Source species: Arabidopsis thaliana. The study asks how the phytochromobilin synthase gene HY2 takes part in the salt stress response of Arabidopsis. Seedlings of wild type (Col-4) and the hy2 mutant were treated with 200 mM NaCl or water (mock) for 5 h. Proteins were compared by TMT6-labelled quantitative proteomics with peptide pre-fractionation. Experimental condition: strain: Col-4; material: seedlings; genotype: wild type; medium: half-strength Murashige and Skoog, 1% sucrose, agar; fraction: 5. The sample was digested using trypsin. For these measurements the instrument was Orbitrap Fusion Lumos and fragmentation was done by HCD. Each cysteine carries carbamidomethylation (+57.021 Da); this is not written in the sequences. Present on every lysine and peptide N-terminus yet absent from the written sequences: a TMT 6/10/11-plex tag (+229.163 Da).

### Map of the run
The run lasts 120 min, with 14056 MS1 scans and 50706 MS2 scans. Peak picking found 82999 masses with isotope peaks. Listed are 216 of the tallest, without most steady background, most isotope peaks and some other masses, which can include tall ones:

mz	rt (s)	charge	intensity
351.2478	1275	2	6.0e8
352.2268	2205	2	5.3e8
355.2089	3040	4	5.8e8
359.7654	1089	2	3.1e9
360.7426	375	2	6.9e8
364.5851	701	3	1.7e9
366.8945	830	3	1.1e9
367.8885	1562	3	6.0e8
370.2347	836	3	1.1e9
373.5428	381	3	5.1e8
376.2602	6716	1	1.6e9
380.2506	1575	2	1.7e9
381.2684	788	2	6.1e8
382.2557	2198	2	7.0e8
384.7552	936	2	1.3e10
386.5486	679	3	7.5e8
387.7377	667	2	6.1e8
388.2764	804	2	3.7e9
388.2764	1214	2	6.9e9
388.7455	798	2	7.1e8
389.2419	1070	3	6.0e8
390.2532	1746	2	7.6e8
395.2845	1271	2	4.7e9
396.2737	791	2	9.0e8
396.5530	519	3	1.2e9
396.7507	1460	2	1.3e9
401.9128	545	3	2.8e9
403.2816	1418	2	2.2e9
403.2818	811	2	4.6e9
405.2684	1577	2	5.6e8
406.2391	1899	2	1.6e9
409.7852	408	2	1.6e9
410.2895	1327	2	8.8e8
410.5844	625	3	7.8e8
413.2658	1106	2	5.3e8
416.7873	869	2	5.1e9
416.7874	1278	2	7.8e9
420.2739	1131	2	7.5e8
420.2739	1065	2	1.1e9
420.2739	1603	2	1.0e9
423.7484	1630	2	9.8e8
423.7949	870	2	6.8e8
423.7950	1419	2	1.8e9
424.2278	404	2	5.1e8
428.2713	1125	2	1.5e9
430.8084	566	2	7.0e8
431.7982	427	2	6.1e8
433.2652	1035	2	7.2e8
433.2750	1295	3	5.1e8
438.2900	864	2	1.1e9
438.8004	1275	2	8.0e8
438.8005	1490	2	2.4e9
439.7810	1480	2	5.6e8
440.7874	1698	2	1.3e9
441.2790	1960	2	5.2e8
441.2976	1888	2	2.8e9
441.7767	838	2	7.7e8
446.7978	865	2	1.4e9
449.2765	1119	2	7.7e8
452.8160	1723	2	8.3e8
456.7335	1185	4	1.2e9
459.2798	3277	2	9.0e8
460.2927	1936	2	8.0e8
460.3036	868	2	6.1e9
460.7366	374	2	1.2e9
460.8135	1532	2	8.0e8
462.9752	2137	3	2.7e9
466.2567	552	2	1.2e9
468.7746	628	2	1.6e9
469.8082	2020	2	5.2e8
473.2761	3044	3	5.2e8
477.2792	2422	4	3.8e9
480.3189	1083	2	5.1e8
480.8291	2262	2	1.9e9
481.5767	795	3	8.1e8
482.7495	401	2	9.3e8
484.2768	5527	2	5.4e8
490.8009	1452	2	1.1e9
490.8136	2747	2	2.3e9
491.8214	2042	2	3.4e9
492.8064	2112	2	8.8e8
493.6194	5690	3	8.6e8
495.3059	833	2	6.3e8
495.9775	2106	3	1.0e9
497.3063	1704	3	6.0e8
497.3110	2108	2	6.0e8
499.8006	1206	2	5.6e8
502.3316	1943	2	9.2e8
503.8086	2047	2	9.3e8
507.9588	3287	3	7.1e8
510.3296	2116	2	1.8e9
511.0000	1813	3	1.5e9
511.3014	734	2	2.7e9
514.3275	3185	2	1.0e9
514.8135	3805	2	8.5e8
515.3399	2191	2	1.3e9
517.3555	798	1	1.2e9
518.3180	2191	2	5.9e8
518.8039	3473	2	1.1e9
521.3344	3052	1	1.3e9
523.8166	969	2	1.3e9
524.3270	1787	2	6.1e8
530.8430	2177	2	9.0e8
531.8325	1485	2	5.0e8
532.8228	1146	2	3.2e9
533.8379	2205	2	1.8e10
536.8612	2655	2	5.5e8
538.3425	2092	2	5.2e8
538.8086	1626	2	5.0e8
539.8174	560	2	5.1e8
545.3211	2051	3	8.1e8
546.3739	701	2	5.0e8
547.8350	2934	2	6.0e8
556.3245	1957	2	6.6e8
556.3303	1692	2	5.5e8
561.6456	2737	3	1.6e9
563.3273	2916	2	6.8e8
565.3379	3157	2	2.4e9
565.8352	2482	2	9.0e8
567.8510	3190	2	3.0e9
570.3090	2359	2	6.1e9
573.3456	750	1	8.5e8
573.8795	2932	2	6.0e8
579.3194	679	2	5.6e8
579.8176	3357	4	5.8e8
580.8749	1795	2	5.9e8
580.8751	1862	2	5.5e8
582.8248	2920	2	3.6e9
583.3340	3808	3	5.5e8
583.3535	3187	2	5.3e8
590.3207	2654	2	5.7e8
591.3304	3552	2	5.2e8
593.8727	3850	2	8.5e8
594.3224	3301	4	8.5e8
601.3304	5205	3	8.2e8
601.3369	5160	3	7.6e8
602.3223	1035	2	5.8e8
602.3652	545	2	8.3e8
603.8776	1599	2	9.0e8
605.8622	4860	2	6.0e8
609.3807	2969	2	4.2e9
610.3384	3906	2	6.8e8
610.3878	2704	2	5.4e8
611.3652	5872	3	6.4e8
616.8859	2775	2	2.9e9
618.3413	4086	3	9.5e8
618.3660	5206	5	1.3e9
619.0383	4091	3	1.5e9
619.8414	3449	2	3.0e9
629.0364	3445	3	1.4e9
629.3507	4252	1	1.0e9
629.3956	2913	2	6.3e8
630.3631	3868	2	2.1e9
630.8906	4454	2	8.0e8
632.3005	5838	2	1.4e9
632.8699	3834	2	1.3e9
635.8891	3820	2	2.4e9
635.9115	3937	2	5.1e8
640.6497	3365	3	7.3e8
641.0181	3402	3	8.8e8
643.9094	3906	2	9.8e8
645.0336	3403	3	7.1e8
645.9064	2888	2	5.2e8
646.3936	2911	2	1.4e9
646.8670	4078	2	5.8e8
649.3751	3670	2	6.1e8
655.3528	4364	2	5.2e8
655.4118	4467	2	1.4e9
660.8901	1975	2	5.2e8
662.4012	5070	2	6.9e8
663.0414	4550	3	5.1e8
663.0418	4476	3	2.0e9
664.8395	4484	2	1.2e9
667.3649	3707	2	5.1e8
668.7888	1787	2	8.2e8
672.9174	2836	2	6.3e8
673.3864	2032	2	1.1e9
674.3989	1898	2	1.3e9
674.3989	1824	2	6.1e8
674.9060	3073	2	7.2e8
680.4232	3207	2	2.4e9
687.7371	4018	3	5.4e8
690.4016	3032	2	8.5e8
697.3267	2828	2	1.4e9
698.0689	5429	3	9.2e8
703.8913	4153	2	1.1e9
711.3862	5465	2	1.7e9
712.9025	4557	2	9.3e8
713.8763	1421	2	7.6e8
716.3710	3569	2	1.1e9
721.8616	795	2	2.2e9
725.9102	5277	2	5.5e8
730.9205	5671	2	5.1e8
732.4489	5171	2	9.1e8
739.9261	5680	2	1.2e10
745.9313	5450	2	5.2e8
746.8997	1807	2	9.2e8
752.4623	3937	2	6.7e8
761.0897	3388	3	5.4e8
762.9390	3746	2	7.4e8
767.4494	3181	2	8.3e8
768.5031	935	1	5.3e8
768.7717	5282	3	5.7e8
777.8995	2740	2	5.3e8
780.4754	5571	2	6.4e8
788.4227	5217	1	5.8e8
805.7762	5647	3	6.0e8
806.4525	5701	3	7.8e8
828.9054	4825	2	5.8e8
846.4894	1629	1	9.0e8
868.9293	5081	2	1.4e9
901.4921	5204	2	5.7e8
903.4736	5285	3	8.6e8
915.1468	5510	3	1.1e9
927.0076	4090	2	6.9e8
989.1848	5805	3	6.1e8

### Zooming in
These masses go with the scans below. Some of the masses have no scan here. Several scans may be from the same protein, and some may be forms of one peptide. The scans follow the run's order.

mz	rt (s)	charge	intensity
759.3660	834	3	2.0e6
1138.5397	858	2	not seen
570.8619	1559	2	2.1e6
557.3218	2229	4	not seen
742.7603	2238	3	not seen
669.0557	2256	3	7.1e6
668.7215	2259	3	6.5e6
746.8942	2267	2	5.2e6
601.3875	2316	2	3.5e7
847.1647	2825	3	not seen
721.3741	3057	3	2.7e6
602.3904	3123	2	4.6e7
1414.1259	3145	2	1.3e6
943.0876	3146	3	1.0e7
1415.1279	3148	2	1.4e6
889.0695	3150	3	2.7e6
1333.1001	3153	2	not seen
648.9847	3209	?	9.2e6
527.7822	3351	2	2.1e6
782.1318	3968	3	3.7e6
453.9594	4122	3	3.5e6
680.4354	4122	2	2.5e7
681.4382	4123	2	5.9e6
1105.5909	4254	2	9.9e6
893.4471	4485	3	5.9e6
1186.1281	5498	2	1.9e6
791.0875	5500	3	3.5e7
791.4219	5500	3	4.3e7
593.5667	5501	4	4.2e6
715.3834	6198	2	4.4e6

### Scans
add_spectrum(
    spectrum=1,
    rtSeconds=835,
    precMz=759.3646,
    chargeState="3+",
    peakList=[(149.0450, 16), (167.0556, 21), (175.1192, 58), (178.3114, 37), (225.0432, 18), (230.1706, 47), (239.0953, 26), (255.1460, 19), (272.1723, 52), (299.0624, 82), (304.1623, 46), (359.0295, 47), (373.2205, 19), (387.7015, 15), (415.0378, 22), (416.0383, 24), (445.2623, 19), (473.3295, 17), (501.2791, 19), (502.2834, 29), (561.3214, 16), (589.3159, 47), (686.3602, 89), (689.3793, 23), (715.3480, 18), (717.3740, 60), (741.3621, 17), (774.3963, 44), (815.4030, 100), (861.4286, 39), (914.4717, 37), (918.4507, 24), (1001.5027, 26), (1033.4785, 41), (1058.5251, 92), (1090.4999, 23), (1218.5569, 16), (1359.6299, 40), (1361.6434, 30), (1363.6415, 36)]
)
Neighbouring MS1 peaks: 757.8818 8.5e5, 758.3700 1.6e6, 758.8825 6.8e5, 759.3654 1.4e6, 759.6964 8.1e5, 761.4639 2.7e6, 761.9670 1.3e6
Annotation:
y1	175.12
y2	272.17
y3	373.22
y4	501.28
y6	686.36
y7	815.40
y8	914.47
y9	1001.50
y10	1058.53
b2	445.26
b3	502.28
b4	589.32
b5	717.37
b6	774.40
b7	861.43
b8	918.45
b9	1033.48
b10	1090.50
b11	1218.56
y2-NH3	255.15
a4	561.32
a5	689.38
tag ion	230.17
Assignment: SQGSQGSGDGQGSVEGQQTPR
Match probability: 99%
Lower-ranked matches: -

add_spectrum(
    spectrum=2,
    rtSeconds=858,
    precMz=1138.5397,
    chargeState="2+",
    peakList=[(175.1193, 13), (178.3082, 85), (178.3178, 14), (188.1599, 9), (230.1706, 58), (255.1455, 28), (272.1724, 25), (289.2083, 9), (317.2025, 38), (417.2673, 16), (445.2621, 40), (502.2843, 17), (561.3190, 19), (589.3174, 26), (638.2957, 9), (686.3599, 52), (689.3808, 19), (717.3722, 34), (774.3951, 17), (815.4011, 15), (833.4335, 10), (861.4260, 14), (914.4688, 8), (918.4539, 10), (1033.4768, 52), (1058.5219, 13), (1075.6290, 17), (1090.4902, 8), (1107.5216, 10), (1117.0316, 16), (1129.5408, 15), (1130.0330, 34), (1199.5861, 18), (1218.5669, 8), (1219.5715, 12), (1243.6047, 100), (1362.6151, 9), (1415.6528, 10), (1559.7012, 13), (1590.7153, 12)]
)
The same neutral mass as scan 1, in a different charge state and at about the same time. The peaks in common include scan 1's b10, b11, y1, y2, y6, y7, y8 and y10.
Annotation:
y1	175.12
y2	272.17
y6	686.36
y7	815.40
y8	914.47
y10	1058.52
y12	1243.60
y14	1415.65
y16	1559.70
b1	317.20
b2	445.26
b3	502.28
b4	589.32
b5	717.37
b6	774.40
b7	861.43
b8	918.45
b9	1033.48
b10	1090.49
b11	1218.57
b13	1362.62
b15	1590.72
y2-NH3	255.15
a1	289.21
a2	417.27
a4	561.32
a5	689.38
a7	833.43
prec-H2O²⁺	1129.54
prec-NH3²⁺	1130.03
tag ion	230.17
b11 isotope	1219.57
Assignment: SQGSQGSGDGQGSVEGQQTPR
Match probability: 99%
Lower-ranked matches: -

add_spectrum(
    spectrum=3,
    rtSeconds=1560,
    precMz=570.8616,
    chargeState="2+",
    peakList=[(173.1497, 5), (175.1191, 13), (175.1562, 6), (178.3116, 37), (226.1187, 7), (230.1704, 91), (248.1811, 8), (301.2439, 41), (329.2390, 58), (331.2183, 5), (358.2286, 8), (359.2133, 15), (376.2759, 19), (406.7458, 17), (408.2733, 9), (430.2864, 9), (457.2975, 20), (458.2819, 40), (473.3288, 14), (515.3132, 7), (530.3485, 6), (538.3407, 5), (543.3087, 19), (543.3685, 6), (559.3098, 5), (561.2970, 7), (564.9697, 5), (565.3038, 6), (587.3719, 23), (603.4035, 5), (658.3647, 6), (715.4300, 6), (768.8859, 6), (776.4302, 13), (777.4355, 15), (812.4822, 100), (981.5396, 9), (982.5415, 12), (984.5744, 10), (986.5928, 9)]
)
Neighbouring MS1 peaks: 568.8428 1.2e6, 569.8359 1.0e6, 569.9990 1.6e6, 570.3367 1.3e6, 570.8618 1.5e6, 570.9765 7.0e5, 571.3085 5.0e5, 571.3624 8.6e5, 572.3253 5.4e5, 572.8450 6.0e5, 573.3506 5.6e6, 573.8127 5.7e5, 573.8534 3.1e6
Annotation:
y1	376.28
y2	473.33
y3	530.35
y4	587.37
y5	715.43
y6	812.48
y6²⁺	406.75
b1	329.24
a1	301.24
int. PQ	226.12
tag ion	230.17
Assignment: VPQGGPK
Match probability: 90%
Lower-ranked matches: -

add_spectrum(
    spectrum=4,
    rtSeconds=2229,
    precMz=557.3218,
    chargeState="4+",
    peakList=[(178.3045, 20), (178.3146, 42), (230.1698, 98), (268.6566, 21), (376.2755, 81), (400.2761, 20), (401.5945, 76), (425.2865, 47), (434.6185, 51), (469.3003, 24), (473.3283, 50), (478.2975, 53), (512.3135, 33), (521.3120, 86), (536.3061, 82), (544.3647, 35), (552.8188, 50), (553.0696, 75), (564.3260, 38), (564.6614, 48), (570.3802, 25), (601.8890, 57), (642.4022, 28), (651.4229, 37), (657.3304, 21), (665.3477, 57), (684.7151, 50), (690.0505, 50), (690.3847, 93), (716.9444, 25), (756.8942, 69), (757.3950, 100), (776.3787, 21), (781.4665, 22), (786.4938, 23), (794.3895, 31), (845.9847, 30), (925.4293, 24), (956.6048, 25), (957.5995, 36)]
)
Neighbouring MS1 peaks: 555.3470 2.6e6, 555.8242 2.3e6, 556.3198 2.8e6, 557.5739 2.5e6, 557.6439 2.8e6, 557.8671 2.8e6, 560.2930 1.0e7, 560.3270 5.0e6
Annotation:
y1	376.28
y2	536.31
y2²⁺	268.66
y3	665.35
y4	794.39
y5	925.43
b4²⁺	601.89
b4³⁺	401.59
b5²⁺	651.42
b5³⁺	434.62
b6²⁺	716.94
b6³⁺	478.30
b7²⁺	781.47
b7³⁺	521.31
b8²⁺	845.98
b8³⁺	564.33
y4-H2O	776.38
prec-H2O⁴⁺	552.82
prec-NH3⁴⁺	553.07
tag ion	230.17
b8³⁺ isotope	564.66
Assignment: KKEEVMEECK
Match probability: 99%
Lower-ranked matches: -

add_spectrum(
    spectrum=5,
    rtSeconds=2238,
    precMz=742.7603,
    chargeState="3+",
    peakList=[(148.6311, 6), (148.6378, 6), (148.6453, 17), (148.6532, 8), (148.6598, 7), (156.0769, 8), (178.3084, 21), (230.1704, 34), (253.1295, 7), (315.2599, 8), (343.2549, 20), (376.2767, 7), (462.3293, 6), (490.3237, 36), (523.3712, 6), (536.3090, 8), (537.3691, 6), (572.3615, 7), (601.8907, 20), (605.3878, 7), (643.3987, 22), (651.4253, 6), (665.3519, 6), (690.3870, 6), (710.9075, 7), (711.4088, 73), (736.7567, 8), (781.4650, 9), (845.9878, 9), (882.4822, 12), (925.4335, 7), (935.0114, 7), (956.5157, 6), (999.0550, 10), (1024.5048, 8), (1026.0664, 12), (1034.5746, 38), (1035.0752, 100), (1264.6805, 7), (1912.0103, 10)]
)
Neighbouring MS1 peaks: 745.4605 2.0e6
The same neutral mass as scan 4, in a different charge state and at about the same time. Shared peaks include scan 4's b4²⁺, b5²⁺, b7²⁺, b8²⁺, y1, y2, y3 and y5.
Annotation:
y1	376.28
y2	536.31
y3	665.35
y5	925.43
y6	1024.50
b3²⁺	537.37
b4²⁺	601.89
b5²⁺	651.43
b7²⁺	781.47
b8²⁺	845.99
prec-H2O³⁺	736.76
tag ion	230.17
Assignment: KKEEVMEECK
Match probability: 99%
Lower-ranked matches: -

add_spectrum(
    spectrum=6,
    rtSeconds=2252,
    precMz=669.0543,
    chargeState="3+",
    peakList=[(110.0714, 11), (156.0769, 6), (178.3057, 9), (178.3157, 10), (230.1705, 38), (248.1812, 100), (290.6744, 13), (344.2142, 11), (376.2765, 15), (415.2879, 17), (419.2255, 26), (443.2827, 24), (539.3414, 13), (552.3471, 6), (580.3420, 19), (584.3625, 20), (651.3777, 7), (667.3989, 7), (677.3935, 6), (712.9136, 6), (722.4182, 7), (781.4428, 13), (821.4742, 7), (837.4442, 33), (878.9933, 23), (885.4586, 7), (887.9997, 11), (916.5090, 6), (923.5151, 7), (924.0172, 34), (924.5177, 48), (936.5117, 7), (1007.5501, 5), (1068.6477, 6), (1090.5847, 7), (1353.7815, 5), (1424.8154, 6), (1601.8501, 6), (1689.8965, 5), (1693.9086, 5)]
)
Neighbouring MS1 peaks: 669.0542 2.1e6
Annotation:
y1	376.28
y10	1424.82
y10²⁺	712.91
y11²⁺	781.44
b2	344.21
b3	443.28
b4	580.34
b4²⁺	290.67
a3	415.29
a4	552.35
Imm-H	110.07
tag ion	230.17
Assignment: GGVHQAIM[+15.9949]HLPEIK via the M+1 peak
Match probability: 25%
Lower-ranked matches: GGVHAQIM[+15.9949]HLPEIK via the M+1 peak (5%); another sequence or form (70%)

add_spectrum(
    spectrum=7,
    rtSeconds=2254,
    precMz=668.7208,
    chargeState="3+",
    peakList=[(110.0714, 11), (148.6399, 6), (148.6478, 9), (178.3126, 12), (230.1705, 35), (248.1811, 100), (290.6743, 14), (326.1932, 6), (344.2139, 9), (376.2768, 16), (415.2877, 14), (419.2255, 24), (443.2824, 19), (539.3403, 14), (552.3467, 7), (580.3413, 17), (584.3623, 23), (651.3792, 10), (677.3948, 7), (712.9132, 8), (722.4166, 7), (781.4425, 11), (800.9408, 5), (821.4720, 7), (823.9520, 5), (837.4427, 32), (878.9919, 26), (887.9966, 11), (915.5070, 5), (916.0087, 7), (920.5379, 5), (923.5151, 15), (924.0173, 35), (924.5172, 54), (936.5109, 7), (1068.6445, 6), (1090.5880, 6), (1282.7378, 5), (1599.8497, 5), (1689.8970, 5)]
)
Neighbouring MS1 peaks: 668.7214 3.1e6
Annotation:
y1	376.28
y10²⁺	712.91
y11²⁺	781.44
b2	344.21
b3	443.28
b4	580.34
b4²⁺	290.67
a3	415.29
a4	552.35
Imm-H	110.07
tag ion	230.17
Assignment: GGVHQAIM[+15.9949]HLPEIK
Match probability: 30%
Lower-ranked matches: GGVHAQIM[+15.9949]HLPEIK (15%); another sequence or form (55%)

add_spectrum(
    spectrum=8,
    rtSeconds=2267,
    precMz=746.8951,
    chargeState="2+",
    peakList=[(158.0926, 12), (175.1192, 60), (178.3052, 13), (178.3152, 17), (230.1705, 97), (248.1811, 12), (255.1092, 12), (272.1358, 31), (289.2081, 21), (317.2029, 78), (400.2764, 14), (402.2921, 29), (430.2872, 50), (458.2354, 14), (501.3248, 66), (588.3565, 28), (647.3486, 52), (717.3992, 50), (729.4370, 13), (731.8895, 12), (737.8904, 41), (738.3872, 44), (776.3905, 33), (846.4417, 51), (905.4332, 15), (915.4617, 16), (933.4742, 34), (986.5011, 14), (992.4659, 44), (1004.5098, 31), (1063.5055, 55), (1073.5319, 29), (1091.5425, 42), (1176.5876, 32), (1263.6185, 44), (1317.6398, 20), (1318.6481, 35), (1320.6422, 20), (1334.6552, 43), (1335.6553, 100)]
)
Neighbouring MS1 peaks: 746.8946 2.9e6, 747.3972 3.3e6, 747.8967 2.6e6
Annotation:
y1	175.12
y6	647.35
y7	776.39
y8	905.43
y9	992.47
y10	1063.51
y11	1176.59
b1	317.20
b2	430.29
b3	501.32
b4	588.36
b5	717.40
b6	846.44
b7	933.47
b8	1004.51
b9	1091.54
y1-NH3	158.09
y2-NH3	272.14
b7-H2O	915.46
b8-H2O	986.50
b9-H2O	1073.53
a1	289.21
a2	402.29
prec-H2O²⁺	737.89
prec-NH3²⁺	738.39
tag ion	230.17
Assignment: SLASEESASLNR
Match probability: 99%
Lower-ranked matches: -

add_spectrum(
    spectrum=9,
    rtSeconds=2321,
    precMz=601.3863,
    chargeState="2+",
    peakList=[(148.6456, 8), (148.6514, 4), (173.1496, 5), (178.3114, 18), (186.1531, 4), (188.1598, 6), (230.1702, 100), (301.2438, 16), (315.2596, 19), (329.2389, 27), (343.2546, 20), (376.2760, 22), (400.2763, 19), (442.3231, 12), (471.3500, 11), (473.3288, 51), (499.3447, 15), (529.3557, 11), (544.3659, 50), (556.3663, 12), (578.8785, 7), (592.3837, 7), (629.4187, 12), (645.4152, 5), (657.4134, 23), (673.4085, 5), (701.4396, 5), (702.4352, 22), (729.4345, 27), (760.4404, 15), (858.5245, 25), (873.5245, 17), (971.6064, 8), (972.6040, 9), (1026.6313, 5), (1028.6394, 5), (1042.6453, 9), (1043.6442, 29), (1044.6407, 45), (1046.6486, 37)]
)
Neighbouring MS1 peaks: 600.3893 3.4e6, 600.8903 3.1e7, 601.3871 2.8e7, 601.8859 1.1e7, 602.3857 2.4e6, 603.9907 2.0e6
Annotation:
y1	376.28
y2	473.33
y4	673.41
y5	760.44
y6	873.52
b1	329.24
b2	442.32
b3	529.36
b5	729.43
a1	301.24
a5	701.44
tag ion	230.17
Assignment: VLSAEPK
Match probability: 70%
Lower-ranked matches: another sequence or form (30%)
Another precursor seems to contribute: IGVGTPAK (2+), giving b2 400.28, b3 499.34, y3 544.37, b4 556.37, y4 645.42, b5 657.41, y5 702.44, y7 858.52

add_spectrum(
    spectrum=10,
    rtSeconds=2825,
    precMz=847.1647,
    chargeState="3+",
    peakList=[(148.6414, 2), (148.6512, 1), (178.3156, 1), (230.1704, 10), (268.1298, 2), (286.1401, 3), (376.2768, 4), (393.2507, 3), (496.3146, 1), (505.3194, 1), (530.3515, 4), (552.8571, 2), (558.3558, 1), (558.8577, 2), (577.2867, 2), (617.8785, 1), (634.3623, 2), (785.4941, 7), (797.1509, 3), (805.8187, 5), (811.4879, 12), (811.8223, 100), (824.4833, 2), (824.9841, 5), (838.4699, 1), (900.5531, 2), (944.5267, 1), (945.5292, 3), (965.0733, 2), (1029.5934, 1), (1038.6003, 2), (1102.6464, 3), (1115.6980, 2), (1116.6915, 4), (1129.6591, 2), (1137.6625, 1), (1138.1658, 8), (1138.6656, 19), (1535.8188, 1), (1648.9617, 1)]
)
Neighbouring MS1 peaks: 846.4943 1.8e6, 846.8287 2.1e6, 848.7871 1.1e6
Annotation: -
Assignment: no confident match

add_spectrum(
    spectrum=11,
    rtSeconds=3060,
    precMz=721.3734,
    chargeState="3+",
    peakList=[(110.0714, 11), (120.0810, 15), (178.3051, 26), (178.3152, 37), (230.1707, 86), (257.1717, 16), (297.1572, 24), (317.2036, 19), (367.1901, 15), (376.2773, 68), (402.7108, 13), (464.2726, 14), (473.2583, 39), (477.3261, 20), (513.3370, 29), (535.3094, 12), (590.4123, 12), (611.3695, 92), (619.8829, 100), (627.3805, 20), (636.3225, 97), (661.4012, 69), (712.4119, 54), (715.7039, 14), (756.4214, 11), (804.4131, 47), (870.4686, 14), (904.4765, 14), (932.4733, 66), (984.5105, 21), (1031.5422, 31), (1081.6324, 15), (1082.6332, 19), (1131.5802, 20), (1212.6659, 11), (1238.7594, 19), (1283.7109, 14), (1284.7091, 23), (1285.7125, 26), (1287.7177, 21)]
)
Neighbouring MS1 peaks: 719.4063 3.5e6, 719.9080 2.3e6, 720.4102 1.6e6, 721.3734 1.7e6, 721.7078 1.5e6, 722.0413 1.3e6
Annotation:
y1	376.28
y2	513.34
y2²⁺	257.17
y3	627.38
y4	756.42
y5	870.47
y6	984.51
y7	1131.58
b2	473.26
b3	636.32
b5	804.41
b6	932.47
b7	1031.54
a6	904.48
prec-NH3³⁺	715.70
int. PAQ	297.16
Imm-H	110.07
Imm-F	120.08
tag ion	230.17
Assignment: NEYPAQVFNNENHK
Match probability: 99%
Lower-ranked matches: -

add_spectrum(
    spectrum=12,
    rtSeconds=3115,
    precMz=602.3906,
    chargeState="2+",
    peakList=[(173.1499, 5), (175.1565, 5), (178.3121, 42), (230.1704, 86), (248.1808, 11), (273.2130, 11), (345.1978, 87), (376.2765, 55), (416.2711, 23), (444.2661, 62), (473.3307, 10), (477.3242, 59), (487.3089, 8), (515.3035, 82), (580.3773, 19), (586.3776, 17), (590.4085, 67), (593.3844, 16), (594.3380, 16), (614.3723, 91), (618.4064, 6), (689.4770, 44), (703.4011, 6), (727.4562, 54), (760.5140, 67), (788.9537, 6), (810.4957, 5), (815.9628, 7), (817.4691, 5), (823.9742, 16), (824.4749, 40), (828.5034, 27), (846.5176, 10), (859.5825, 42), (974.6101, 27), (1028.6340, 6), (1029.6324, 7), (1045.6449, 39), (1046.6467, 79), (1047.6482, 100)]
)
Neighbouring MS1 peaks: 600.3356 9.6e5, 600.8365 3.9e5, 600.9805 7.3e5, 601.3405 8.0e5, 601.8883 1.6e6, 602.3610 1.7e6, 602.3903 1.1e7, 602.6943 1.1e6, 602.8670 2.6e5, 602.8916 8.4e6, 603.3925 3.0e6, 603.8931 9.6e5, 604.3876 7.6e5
Annotation:
y1	376.28
y2	477.32
y3	590.41
y4	689.48
y5	760.51
y6	859.58
b1	345.20
b2	444.27
b3	515.30
b4	614.37
b5	727.46
b6	828.50
b6-H2O	810.50
a2	416.27
a3	487.31
a4	586.38
prec-H2O²⁺	593.38
tag ion	230.17
Assignment: DVAVLTK
Match probability: 99%
Lower-ranked matches: -

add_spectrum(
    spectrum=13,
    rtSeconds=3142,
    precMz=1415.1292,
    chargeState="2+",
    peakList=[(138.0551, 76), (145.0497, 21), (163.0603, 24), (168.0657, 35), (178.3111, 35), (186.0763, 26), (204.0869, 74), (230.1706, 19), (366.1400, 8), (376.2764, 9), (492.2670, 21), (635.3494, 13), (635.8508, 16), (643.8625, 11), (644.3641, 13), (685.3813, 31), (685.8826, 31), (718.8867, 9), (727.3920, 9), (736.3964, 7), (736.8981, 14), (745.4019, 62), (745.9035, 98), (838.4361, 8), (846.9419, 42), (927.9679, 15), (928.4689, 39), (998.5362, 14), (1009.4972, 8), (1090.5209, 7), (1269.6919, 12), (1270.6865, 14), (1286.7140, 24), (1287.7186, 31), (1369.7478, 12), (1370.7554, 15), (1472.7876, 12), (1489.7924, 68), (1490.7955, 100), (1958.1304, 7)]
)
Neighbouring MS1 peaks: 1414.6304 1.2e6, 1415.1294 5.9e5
Annotation:
y1	376.28
b2	492.27
HexNAc fragment	138.06
HexNAc-2H2O	168.07
HexNAc-H2O	186.08
HexNAc	204.09
HexHexNAc	366.14
Y0²⁺	643.86
Y1²⁺	745.40
Y2²⁺	846.94
Y3²⁺	927.97
Y0	1286.71
Y1	1489.79
tag ion	230.17
Y0²⁺ isotope	644.36
Y1²⁺ isotope	745.90
Y3²⁺ isotope	928.47
Y0 isotope	1287.72
Y1 isotope	1490.80
Assignment: FDGN[+1540.5285]FTK via the M+2 peak
Match probability: 90%
Lower-ranked matches: -

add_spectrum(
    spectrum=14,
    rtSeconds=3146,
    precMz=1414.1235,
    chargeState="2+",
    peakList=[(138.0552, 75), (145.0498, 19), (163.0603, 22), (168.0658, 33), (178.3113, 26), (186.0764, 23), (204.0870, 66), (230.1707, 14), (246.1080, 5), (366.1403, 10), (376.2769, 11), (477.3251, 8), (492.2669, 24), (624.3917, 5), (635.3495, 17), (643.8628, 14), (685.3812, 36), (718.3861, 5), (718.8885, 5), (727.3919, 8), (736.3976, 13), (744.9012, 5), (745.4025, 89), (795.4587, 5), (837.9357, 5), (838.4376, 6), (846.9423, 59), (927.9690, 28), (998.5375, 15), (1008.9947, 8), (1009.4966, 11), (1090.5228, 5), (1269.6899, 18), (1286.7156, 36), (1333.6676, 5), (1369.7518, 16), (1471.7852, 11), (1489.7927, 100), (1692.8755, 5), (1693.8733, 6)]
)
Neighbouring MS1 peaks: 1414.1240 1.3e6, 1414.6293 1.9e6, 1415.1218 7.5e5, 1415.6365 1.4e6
Annotation:
y1	376.28
y2	477.33
y3	624.39
y5	795.46
b2	492.27
HexNAc fragment	138.06
HexNAc-2H2O	168.07
HexNAc-H2O	186.08
HexNAc	204.09
HexHexNAc	366.14
Y0²⁺	643.86
Y1²⁺	745.40
Y2²⁺	846.94
Y3²⁺	927.97
Y4²⁺	1008.99
Y0	1286.72
Y1	1489.79
Y2	1692.88
tag ion	230.17
Y4²⁺ isotope	1009.50
Y2 isotope	1693.87
Assignment: FDGN[+1540.5285]FTK
Match probability: 90%
Lower-ranked matches: -

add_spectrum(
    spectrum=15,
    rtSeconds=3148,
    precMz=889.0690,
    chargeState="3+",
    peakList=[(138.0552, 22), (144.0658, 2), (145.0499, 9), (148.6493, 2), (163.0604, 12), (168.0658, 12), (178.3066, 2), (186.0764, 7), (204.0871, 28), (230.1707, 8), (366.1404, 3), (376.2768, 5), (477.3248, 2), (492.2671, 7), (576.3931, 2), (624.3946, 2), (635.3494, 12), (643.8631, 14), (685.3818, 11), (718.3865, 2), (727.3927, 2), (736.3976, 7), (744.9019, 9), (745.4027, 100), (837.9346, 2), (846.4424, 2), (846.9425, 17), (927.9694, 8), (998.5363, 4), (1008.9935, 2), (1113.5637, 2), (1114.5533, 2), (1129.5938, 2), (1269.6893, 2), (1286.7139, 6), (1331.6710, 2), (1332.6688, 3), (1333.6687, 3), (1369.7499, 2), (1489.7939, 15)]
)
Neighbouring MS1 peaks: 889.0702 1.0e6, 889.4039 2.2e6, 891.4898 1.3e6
Annotation:
y1	376.28
y2	477.32
y3	624.39
b2	492.27
HexNAc fragment	138.06
HexNAc fragment	144.07
HexNAc-2H2O	168.07
HexNAc-H2O	186.08
HexNAc	204.09
HexHexNAc	366.14
Y0²⁺	643.86
Y1²⁺	745.40
Y2²⁺	846.94
Y3²⁺	927.97
Y4²⁺	1008.99
Y0	1286.71
Y1	1489.79
tag ion	230.17
Assignment: FDGN[+1378.4757]FTK
Match probability: 90%
Lower-ranked matches: -

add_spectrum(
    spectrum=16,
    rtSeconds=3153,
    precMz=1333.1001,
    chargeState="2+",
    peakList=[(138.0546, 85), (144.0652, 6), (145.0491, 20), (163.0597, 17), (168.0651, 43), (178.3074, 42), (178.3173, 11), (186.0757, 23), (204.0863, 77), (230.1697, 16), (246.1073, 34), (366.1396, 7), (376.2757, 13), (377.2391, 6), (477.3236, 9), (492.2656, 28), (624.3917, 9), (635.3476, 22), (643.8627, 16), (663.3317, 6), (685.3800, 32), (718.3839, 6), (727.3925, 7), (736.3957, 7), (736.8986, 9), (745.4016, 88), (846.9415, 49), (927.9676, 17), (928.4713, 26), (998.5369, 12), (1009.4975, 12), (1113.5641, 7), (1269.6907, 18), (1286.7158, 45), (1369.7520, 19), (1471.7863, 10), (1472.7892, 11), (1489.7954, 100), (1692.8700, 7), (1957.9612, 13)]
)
Annotation:
y1	376.28
y2	477.32
y3	624.39
b1	377.24
b2	492.27
b4	663.33
HexNAc fragment	138.05
HexNAc fragment	144.07
HexNAc-2H2O	168.07
HexNAc-H2O	186.08
HexNAc	204.09
HexHexNAc	366.14
Y0²⁺	643.86
Y1²⁺	745.40
Y2²⁺	846.94
Y3²⁺	927.97
Y0	1286.72
Y1	1489.80
Y2	1692.87
tag ion	230.17
Y3²⁺ isotope	928.47
Assignment: FDGN[+1378.4757]FTK
Match probability: 90%
Lower-ranked matches: -

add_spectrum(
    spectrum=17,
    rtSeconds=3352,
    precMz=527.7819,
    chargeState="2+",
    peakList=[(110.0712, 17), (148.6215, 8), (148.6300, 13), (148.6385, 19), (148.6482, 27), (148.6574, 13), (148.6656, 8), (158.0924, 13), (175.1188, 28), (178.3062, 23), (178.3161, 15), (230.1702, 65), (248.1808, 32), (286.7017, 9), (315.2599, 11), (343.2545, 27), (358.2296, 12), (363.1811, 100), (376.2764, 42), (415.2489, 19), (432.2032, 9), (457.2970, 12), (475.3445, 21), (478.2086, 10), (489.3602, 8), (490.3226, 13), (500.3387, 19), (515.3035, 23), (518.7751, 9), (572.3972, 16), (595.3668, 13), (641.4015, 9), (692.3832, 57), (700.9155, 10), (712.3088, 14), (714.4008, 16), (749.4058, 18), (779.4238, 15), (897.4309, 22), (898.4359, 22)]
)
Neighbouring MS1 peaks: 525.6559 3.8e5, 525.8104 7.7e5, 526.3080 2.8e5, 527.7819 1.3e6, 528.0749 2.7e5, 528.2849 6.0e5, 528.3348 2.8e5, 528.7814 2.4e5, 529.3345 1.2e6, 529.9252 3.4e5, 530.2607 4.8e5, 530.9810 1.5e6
Annotation:
y1	175.12
y3	363.18
y4	478.21
y6	712.31
b1	343.25
b2	490.32
b4	692.38
b5	749.41
y1-NH3	158.09
a1	315.26
prec-H2O²⁺	518.78
tag ion	230.17
Assignment: LFSN[+0.9840]GMR
Match probability: 99%
Lower-ranked matches: -

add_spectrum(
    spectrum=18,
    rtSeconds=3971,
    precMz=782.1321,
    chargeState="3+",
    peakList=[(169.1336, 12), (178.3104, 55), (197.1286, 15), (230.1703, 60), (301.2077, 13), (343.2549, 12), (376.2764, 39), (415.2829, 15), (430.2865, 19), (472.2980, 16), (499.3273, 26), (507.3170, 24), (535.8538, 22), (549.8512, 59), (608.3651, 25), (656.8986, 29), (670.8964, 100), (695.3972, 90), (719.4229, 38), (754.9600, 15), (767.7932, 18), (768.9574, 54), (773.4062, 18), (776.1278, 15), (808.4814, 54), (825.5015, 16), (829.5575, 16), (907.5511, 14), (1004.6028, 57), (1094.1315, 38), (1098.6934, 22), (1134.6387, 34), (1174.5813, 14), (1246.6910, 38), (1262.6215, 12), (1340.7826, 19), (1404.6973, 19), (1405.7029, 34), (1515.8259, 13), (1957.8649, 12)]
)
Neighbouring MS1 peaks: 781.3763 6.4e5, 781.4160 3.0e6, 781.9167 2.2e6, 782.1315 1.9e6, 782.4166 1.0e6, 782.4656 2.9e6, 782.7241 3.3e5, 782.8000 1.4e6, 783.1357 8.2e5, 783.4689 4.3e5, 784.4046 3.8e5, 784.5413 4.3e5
Annotation:
y1	376.28
y2	507.32
y3	608.37
y4	695.40
y5	808.48
y6	907.55
y7	1004.60
y9	1246.69
y12	1515.83
b1	343.25
b2	472.30
b3	829.56
b3²⁺	415.28
b5²⁺	499.33
b6	1098.69
b6²⁺	549.85
b8	1340.78
b8²⁺	670.90
b9²⁺	719.42
b10²⁺	768.96
b11²⁺	825.50
prec-H2O³⁺	776.13
int. PV-CO	169.13
int. PV	197.13
tag ion	230.17
Assignment: LEKPATP[+15.9949]EPVISTMK
Match probability: 99%
Lower-ranked matches: -

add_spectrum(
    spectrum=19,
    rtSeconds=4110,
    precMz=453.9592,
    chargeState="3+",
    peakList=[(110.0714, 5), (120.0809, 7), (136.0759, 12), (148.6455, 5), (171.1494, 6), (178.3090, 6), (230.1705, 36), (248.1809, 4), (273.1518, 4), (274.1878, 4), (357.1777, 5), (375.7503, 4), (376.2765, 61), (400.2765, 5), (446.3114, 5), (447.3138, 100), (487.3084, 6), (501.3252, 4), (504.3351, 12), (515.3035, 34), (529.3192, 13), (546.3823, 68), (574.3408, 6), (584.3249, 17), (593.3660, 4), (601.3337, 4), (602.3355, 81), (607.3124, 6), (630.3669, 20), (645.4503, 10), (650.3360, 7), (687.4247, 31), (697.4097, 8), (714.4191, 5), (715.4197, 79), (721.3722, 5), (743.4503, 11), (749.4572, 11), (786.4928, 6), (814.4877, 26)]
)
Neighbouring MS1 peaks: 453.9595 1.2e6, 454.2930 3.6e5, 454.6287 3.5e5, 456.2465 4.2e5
Annotation:
y1	376.28
y2	447.31
y3	546.38
y4	645.45
b2	400.28
b3	515.30
b4	602.34
b5	715.42
b6	814.49
b4-H2O	584.32
b5-H2O	697.41
a3	487.31
a4	574.34
a5	687.42
a6	786.49
tag ion	230.17
Assignment: GIDSLVVAK
Match probability: 99%
Lower-ranked matches: -

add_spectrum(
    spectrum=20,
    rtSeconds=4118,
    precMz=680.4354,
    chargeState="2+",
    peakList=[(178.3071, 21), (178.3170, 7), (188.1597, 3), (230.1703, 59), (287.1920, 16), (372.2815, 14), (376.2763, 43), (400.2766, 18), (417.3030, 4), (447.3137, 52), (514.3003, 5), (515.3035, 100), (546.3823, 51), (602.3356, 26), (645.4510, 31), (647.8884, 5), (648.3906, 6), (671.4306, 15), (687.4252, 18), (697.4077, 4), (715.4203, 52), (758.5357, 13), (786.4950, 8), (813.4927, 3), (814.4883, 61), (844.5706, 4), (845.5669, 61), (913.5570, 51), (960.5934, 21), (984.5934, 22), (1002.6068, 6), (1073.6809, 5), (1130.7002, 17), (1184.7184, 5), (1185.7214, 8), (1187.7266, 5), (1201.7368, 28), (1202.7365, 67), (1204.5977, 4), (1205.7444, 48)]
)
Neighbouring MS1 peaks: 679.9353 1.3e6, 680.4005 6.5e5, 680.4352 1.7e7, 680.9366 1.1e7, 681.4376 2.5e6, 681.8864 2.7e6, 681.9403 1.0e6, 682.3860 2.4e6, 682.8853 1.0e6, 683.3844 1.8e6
The same neutral mass as scan 19, in a different charge state and at about the same time. Recurring here: scan 19's b3, b4, b5, b6, y1, y2, y3 and y4.
Annotation:
y1	376.28
y2	447.31
y3	546.38
y4	645.45
y5	758.54
y6	845.57
y7	960.59
y8	1073.68
b1	287.19
b2	400.28
b3	515.30
b4	602.34
b5	715.42
b6	814.49
b7	913.56
b8	984.59
b5-H2O	697.41
a2	372.28
a5	687.43
a6	786.50
prec-H2O²⁺	671.43
tag ion	230.17
Assignment: GIDSLVVAK
Match probability: 99%
Lower-ranked matches: -

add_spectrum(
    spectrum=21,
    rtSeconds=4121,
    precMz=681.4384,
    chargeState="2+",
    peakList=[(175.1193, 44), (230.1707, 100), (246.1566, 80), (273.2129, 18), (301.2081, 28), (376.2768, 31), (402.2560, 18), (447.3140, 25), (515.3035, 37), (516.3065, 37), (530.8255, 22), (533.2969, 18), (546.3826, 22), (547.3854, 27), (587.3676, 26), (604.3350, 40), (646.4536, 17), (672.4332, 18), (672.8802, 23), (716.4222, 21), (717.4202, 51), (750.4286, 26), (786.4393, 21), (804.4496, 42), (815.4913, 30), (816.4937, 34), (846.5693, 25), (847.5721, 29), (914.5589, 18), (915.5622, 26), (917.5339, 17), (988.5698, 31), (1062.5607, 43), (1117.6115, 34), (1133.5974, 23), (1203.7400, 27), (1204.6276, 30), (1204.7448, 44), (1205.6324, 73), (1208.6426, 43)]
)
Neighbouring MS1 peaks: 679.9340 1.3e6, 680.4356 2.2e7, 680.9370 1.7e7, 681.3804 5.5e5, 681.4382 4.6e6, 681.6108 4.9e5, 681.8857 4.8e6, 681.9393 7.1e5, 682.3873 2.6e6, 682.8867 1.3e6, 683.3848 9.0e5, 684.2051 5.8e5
Annotation:
y1	376.28
y2	447.31
y3	546.38
b3	515.30
tag ion	230.17
b3 isotope	516.31
y3 isotope	547.39
Assignment: GIDSLVVAK via the M+2 peak
Match probability: 45%
Lower-ranked matches: another sequence or form (55%)

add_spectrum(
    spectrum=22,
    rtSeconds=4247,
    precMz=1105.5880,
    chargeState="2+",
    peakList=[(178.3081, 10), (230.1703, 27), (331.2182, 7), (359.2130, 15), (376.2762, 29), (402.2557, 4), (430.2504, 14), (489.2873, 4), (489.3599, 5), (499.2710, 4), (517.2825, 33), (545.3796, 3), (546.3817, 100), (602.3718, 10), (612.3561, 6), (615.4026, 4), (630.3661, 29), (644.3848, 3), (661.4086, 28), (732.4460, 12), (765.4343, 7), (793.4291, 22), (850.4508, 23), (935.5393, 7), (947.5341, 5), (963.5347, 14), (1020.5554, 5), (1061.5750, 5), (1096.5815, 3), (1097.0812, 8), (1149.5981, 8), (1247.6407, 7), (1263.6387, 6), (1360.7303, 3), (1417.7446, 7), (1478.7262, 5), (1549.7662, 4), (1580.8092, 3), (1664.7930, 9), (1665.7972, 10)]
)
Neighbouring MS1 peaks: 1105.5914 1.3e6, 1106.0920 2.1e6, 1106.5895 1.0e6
Annotation: -
Assignment: no peptide assigned

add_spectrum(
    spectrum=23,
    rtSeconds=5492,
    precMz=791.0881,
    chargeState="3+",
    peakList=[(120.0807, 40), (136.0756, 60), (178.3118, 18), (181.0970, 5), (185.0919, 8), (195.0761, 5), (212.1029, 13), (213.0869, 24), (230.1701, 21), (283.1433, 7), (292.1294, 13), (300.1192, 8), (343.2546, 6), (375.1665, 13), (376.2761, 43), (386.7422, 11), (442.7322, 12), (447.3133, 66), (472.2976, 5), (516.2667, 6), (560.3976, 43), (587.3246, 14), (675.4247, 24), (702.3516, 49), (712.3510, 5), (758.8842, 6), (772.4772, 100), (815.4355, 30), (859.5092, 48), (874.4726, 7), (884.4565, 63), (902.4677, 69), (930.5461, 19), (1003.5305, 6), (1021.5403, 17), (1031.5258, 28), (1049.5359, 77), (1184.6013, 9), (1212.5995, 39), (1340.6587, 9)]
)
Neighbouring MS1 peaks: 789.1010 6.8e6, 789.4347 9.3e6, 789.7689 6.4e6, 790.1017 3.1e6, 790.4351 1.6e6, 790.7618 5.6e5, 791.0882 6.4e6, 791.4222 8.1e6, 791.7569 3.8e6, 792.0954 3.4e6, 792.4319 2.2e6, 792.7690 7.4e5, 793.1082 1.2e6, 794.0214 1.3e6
Annotation:
y1	376.28
y2	447.31
y3	560.40
y4	675.42
y5	772.48
y5²⁺	386.74
y6	859.51
y7	930.55
b1	343.25
b2	472.30
b3	587.32
b4	702.35
b5	815.44
b6	902.47
b7	1049.54
b8	1212.60
b9	1340.66
b6-H2O	884.46
b7-H2O	1031.53
a6	874.47
a7	1021.54
a8	1184.60
int. SP	185.09
int. PD	213.09
int. YQ	292.13
int. SPD	300.12
Imm-F	120.08
Imm-Y	136.08
tag ion	230.17
Assignment: LEDDLSFYQTASPDIAK
Match probability: 99%
Lower-ranked matches: -

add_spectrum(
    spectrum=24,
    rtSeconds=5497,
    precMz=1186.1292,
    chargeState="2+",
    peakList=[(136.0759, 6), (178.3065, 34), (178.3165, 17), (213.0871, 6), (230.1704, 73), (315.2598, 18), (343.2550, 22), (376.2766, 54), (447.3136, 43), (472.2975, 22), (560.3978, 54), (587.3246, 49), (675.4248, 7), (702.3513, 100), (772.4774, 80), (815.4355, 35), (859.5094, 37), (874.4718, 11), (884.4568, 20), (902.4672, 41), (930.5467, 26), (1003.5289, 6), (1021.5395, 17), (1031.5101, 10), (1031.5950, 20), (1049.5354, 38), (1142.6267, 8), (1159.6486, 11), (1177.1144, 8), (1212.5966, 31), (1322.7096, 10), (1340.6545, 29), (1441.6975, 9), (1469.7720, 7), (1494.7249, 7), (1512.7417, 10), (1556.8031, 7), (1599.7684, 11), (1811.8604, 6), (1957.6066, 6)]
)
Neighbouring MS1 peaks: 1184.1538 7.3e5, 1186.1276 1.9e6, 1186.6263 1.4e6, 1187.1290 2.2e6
Same neutral mass as scan 23, in a different charge state and at about the same time. The peaks in common include scan 23's b9, y1, y2, y3, y4, y5, y6 and y7.
Annotation:
y1	376.28
y2	447.31
y3	560.40
y4	675.42
y5	772.48
y6	859.51
y7	930.55
y8	1031.60
y9	1159.65
y10	1322.71
y11	1469.77
b1	343.26
b2	472.30
b3	587.32
b4	702.35
b5	815.44
b6	902.47
b7	1049.54
b8	1212.60
b9	1340.65
b10	1441.70
b11	1512.74
b12	1599.77
b14	1811.86
y9-NH3	1142.63
b6-H2O	884.46
b11-H2O	1494.72
a1	315.26
a6	874.47
a7	1021.54
prec-H2O²⁺	1177.11
int. PD	213.09
Imm-Y	136.08
tag ion	230.17
Assignment: LEDDLSFYQTASPDIAK
Match probability: 99%
Lower-ranked matches: -

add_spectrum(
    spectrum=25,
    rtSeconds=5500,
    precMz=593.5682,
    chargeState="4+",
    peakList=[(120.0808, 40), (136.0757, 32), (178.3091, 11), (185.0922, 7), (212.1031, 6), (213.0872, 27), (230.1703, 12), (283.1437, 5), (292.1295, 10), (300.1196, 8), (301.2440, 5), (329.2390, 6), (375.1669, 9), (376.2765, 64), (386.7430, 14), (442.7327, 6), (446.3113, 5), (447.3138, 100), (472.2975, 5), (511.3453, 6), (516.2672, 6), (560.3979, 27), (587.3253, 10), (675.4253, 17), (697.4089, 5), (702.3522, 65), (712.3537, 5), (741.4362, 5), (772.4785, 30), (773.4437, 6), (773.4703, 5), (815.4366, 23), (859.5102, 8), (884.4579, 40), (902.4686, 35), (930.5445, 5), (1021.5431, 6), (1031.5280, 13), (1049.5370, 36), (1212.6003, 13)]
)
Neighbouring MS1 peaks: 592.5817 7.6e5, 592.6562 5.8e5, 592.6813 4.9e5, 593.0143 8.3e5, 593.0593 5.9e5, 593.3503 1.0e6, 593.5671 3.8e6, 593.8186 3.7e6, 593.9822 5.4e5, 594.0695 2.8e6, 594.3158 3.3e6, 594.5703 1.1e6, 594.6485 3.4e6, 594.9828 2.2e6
The same neutral mass as scan 24, at another charge and at about the same time. Recurring here: scan 24's b8, y1, y2, y3, y4, y5, y6 and y7.
Annotation:
y1	376.28
y2	447.31
y3	560.40
y4	675.43
y5	772.48
y5²⁺	386.74
y6	859.51
y7	930.54
b2	472.30
b3	587.33
b4	702.35
b5	815.44
b6	902.47
b7	1049.54
b8	1212.60
b6-H2O	884.46
b7-H2O	1031.53
a7	1021.54
int. SP	185.09
int. PD	213.09
int. YQ	292.13
int. SPD	300.12
Imm-F	120.08
Imm-Y	136.08
tag ion	230.17
Assignment: LEDDLSFYQTASPDIAK
Match probability: 99%
Lower-ranked matches: -

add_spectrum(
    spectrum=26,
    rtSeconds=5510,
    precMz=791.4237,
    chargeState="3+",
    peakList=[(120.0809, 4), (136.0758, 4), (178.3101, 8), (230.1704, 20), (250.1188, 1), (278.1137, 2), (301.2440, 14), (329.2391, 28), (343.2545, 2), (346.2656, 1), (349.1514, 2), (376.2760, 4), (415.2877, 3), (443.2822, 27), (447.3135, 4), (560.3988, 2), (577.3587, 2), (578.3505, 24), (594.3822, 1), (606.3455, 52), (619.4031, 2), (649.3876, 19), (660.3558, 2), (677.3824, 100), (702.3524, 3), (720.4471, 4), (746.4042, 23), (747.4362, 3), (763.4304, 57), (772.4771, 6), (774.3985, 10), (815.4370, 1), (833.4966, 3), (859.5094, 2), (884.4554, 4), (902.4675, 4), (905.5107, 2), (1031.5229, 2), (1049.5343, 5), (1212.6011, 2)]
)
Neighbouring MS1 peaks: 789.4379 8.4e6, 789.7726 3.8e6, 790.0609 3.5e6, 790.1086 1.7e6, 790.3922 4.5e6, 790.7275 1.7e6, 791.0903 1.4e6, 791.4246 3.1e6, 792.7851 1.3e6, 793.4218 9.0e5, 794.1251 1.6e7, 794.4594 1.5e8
Annotation:
y1	376.28
y2	447.31
y3	560.40
y5	772.48
y6	859.51
b1	343.25
b4	702.35
b5	815.44
b6	902.47
b7	1049.53
b8	1212.60
b6-H2O	884.46
b7-H2O	1031.52
Imm-F	120.08
Imm-Y	136.08
tag ion	230.17
Assignment: LEDDLSFYQTASPDIAK via the M+1 peak
Match probability: 90%
Lower-ranked matches: -

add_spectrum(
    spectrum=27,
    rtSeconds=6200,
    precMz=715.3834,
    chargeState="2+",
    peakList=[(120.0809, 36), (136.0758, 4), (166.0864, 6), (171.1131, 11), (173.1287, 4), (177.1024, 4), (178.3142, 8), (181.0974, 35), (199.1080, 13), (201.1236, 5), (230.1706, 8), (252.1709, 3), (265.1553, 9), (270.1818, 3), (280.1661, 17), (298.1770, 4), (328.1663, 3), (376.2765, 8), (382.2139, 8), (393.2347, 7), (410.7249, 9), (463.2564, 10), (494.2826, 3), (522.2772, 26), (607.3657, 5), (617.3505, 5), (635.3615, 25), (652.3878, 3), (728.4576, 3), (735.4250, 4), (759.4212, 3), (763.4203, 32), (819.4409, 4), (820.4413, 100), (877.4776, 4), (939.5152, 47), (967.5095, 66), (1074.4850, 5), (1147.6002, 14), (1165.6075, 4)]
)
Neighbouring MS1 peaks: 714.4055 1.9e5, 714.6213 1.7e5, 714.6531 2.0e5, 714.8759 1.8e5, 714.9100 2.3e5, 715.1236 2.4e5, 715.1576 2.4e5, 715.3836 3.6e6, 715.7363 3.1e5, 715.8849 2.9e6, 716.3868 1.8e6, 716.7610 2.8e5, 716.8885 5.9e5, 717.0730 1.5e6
Annotation:
y1	166.09
y2	265.16
y4	463.26
b1	393.23
b2	522.28
b3	635.36
b4	763.42
b5	820.44
b6	967.51
b8	1165.61
b3-H2O	617.35
b8-H2O	1147.60
a2	494.28
a3	607.37
a4	735.43
a6	939.52
int. PT-CO	171.11
int. TV-CO	173.13
int. PT-H2O	181.10
int. PT	199.11
int. TV	201.12
int. PTV-H2O	280.17
int. PTV	298.18
Imm-F	120.08
Imm-Y	136.08
tag ion	230.17
Assignment: YEIQGFPTVF
Match probability: 99%
Lower-ranked matches: -

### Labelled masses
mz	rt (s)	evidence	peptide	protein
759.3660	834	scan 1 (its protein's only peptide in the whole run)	SQGSQGSGDGQGSVEGQQTPR	At3g19950 (rests on one peptide)
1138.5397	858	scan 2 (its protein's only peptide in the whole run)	SQGSQGSGDGQGSVEGQQTPR	At3g19950 (rests on one peptide)
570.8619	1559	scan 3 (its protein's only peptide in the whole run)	VPQGGPK	HXXXD-type acyl-transferase family protein (A0MES7) (rests on one peptide)
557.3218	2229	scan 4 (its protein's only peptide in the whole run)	KKEEVMEECK	OVA4 (rests on one peptide)
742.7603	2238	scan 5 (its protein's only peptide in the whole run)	KKEEVMEECK	OVA4 (rests on one peptide)
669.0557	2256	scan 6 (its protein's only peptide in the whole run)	GGVHQAIM[+15.9949]HLPEIK via the M+1 peak (only a guess)	CALS8, if the peptide is right (rests on one peptide)
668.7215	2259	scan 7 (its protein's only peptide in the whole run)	GGVHQAIM[+15.9949]HLPEIK (only a guess)	CALS8, if the peptide is right (rests on one peptide)
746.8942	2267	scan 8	SLASEESASLNR	POB1
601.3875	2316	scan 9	VLSAEPK (uncertain)	PDIL1-3, if the peptide is right
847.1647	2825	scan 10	unlabelled	-
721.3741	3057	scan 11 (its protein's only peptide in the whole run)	NEYPAQVFNNENHK	hypothetical protein (A0A7G2DPC3) (rests on one peptide)
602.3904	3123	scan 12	DVAVLTK	PDIL1-3
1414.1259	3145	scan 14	FDGN[+1540.5285]FTK	PDIL1-3
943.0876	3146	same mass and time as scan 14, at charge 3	FDGN[+1540.5285]FTK	PDIL1-3
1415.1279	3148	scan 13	FDGN[+1540.5285]FTK via the M+2 peak	PDIL1-3
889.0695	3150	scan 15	FDGN[+1378.4757]FTK	PDIL1-3
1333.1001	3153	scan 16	FDGN[+1378.4757]FTK	PDIL1-3
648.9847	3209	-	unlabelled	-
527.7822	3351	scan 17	LFSN[+0.9840]GMR	POB1 (or a close relative)
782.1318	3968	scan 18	LEKPATP[+15.9949]EPVISTMK	PDIL1-3
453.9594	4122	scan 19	GIDSLVVAK	PDIL1-3
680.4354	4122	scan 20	GIDSLVVAK	PDIL1-3
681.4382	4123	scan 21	GIDSLVVAK via the M+2 peak (only a guess)	PDIL1-3, if the peptide is right
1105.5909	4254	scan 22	unlabelled	-
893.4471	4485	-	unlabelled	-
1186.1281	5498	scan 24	LEDDLSFYQTASPDIAK	PDIL1-3
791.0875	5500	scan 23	LEDDLSFYQTASPDIAK	PDIL1-3
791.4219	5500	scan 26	LEDDLSFYQTASPDIAK via the M+1 peak	PDIL1-3
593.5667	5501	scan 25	LEDDLSFYQTASPDIAK	PDIL1-3
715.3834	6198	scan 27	YEIQGFPTVF	PDIL1-3

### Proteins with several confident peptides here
- Scans 8 and 17: 2 peptides of BTB/POZ domain-containing protein POB1 (POB1, Q9FPW6). These scans cover residues 173-179 and 391-402 of its 561 residues. 1 of the peptides could also come from a close relative.
- Scans 12, 13, 14, 15, 16, 18, 19, 20, 23, 24, 25, 26 and 27: 6 peptides of Protein disulfide isomerase-like 1-3 (PDIL1-3, Q8VX13). These scans cover residues 100-106, 166-175, 248-264, 290-296, 486-494 and 551-565 of its 579 residues. Scans 9 and 21 may belong here too.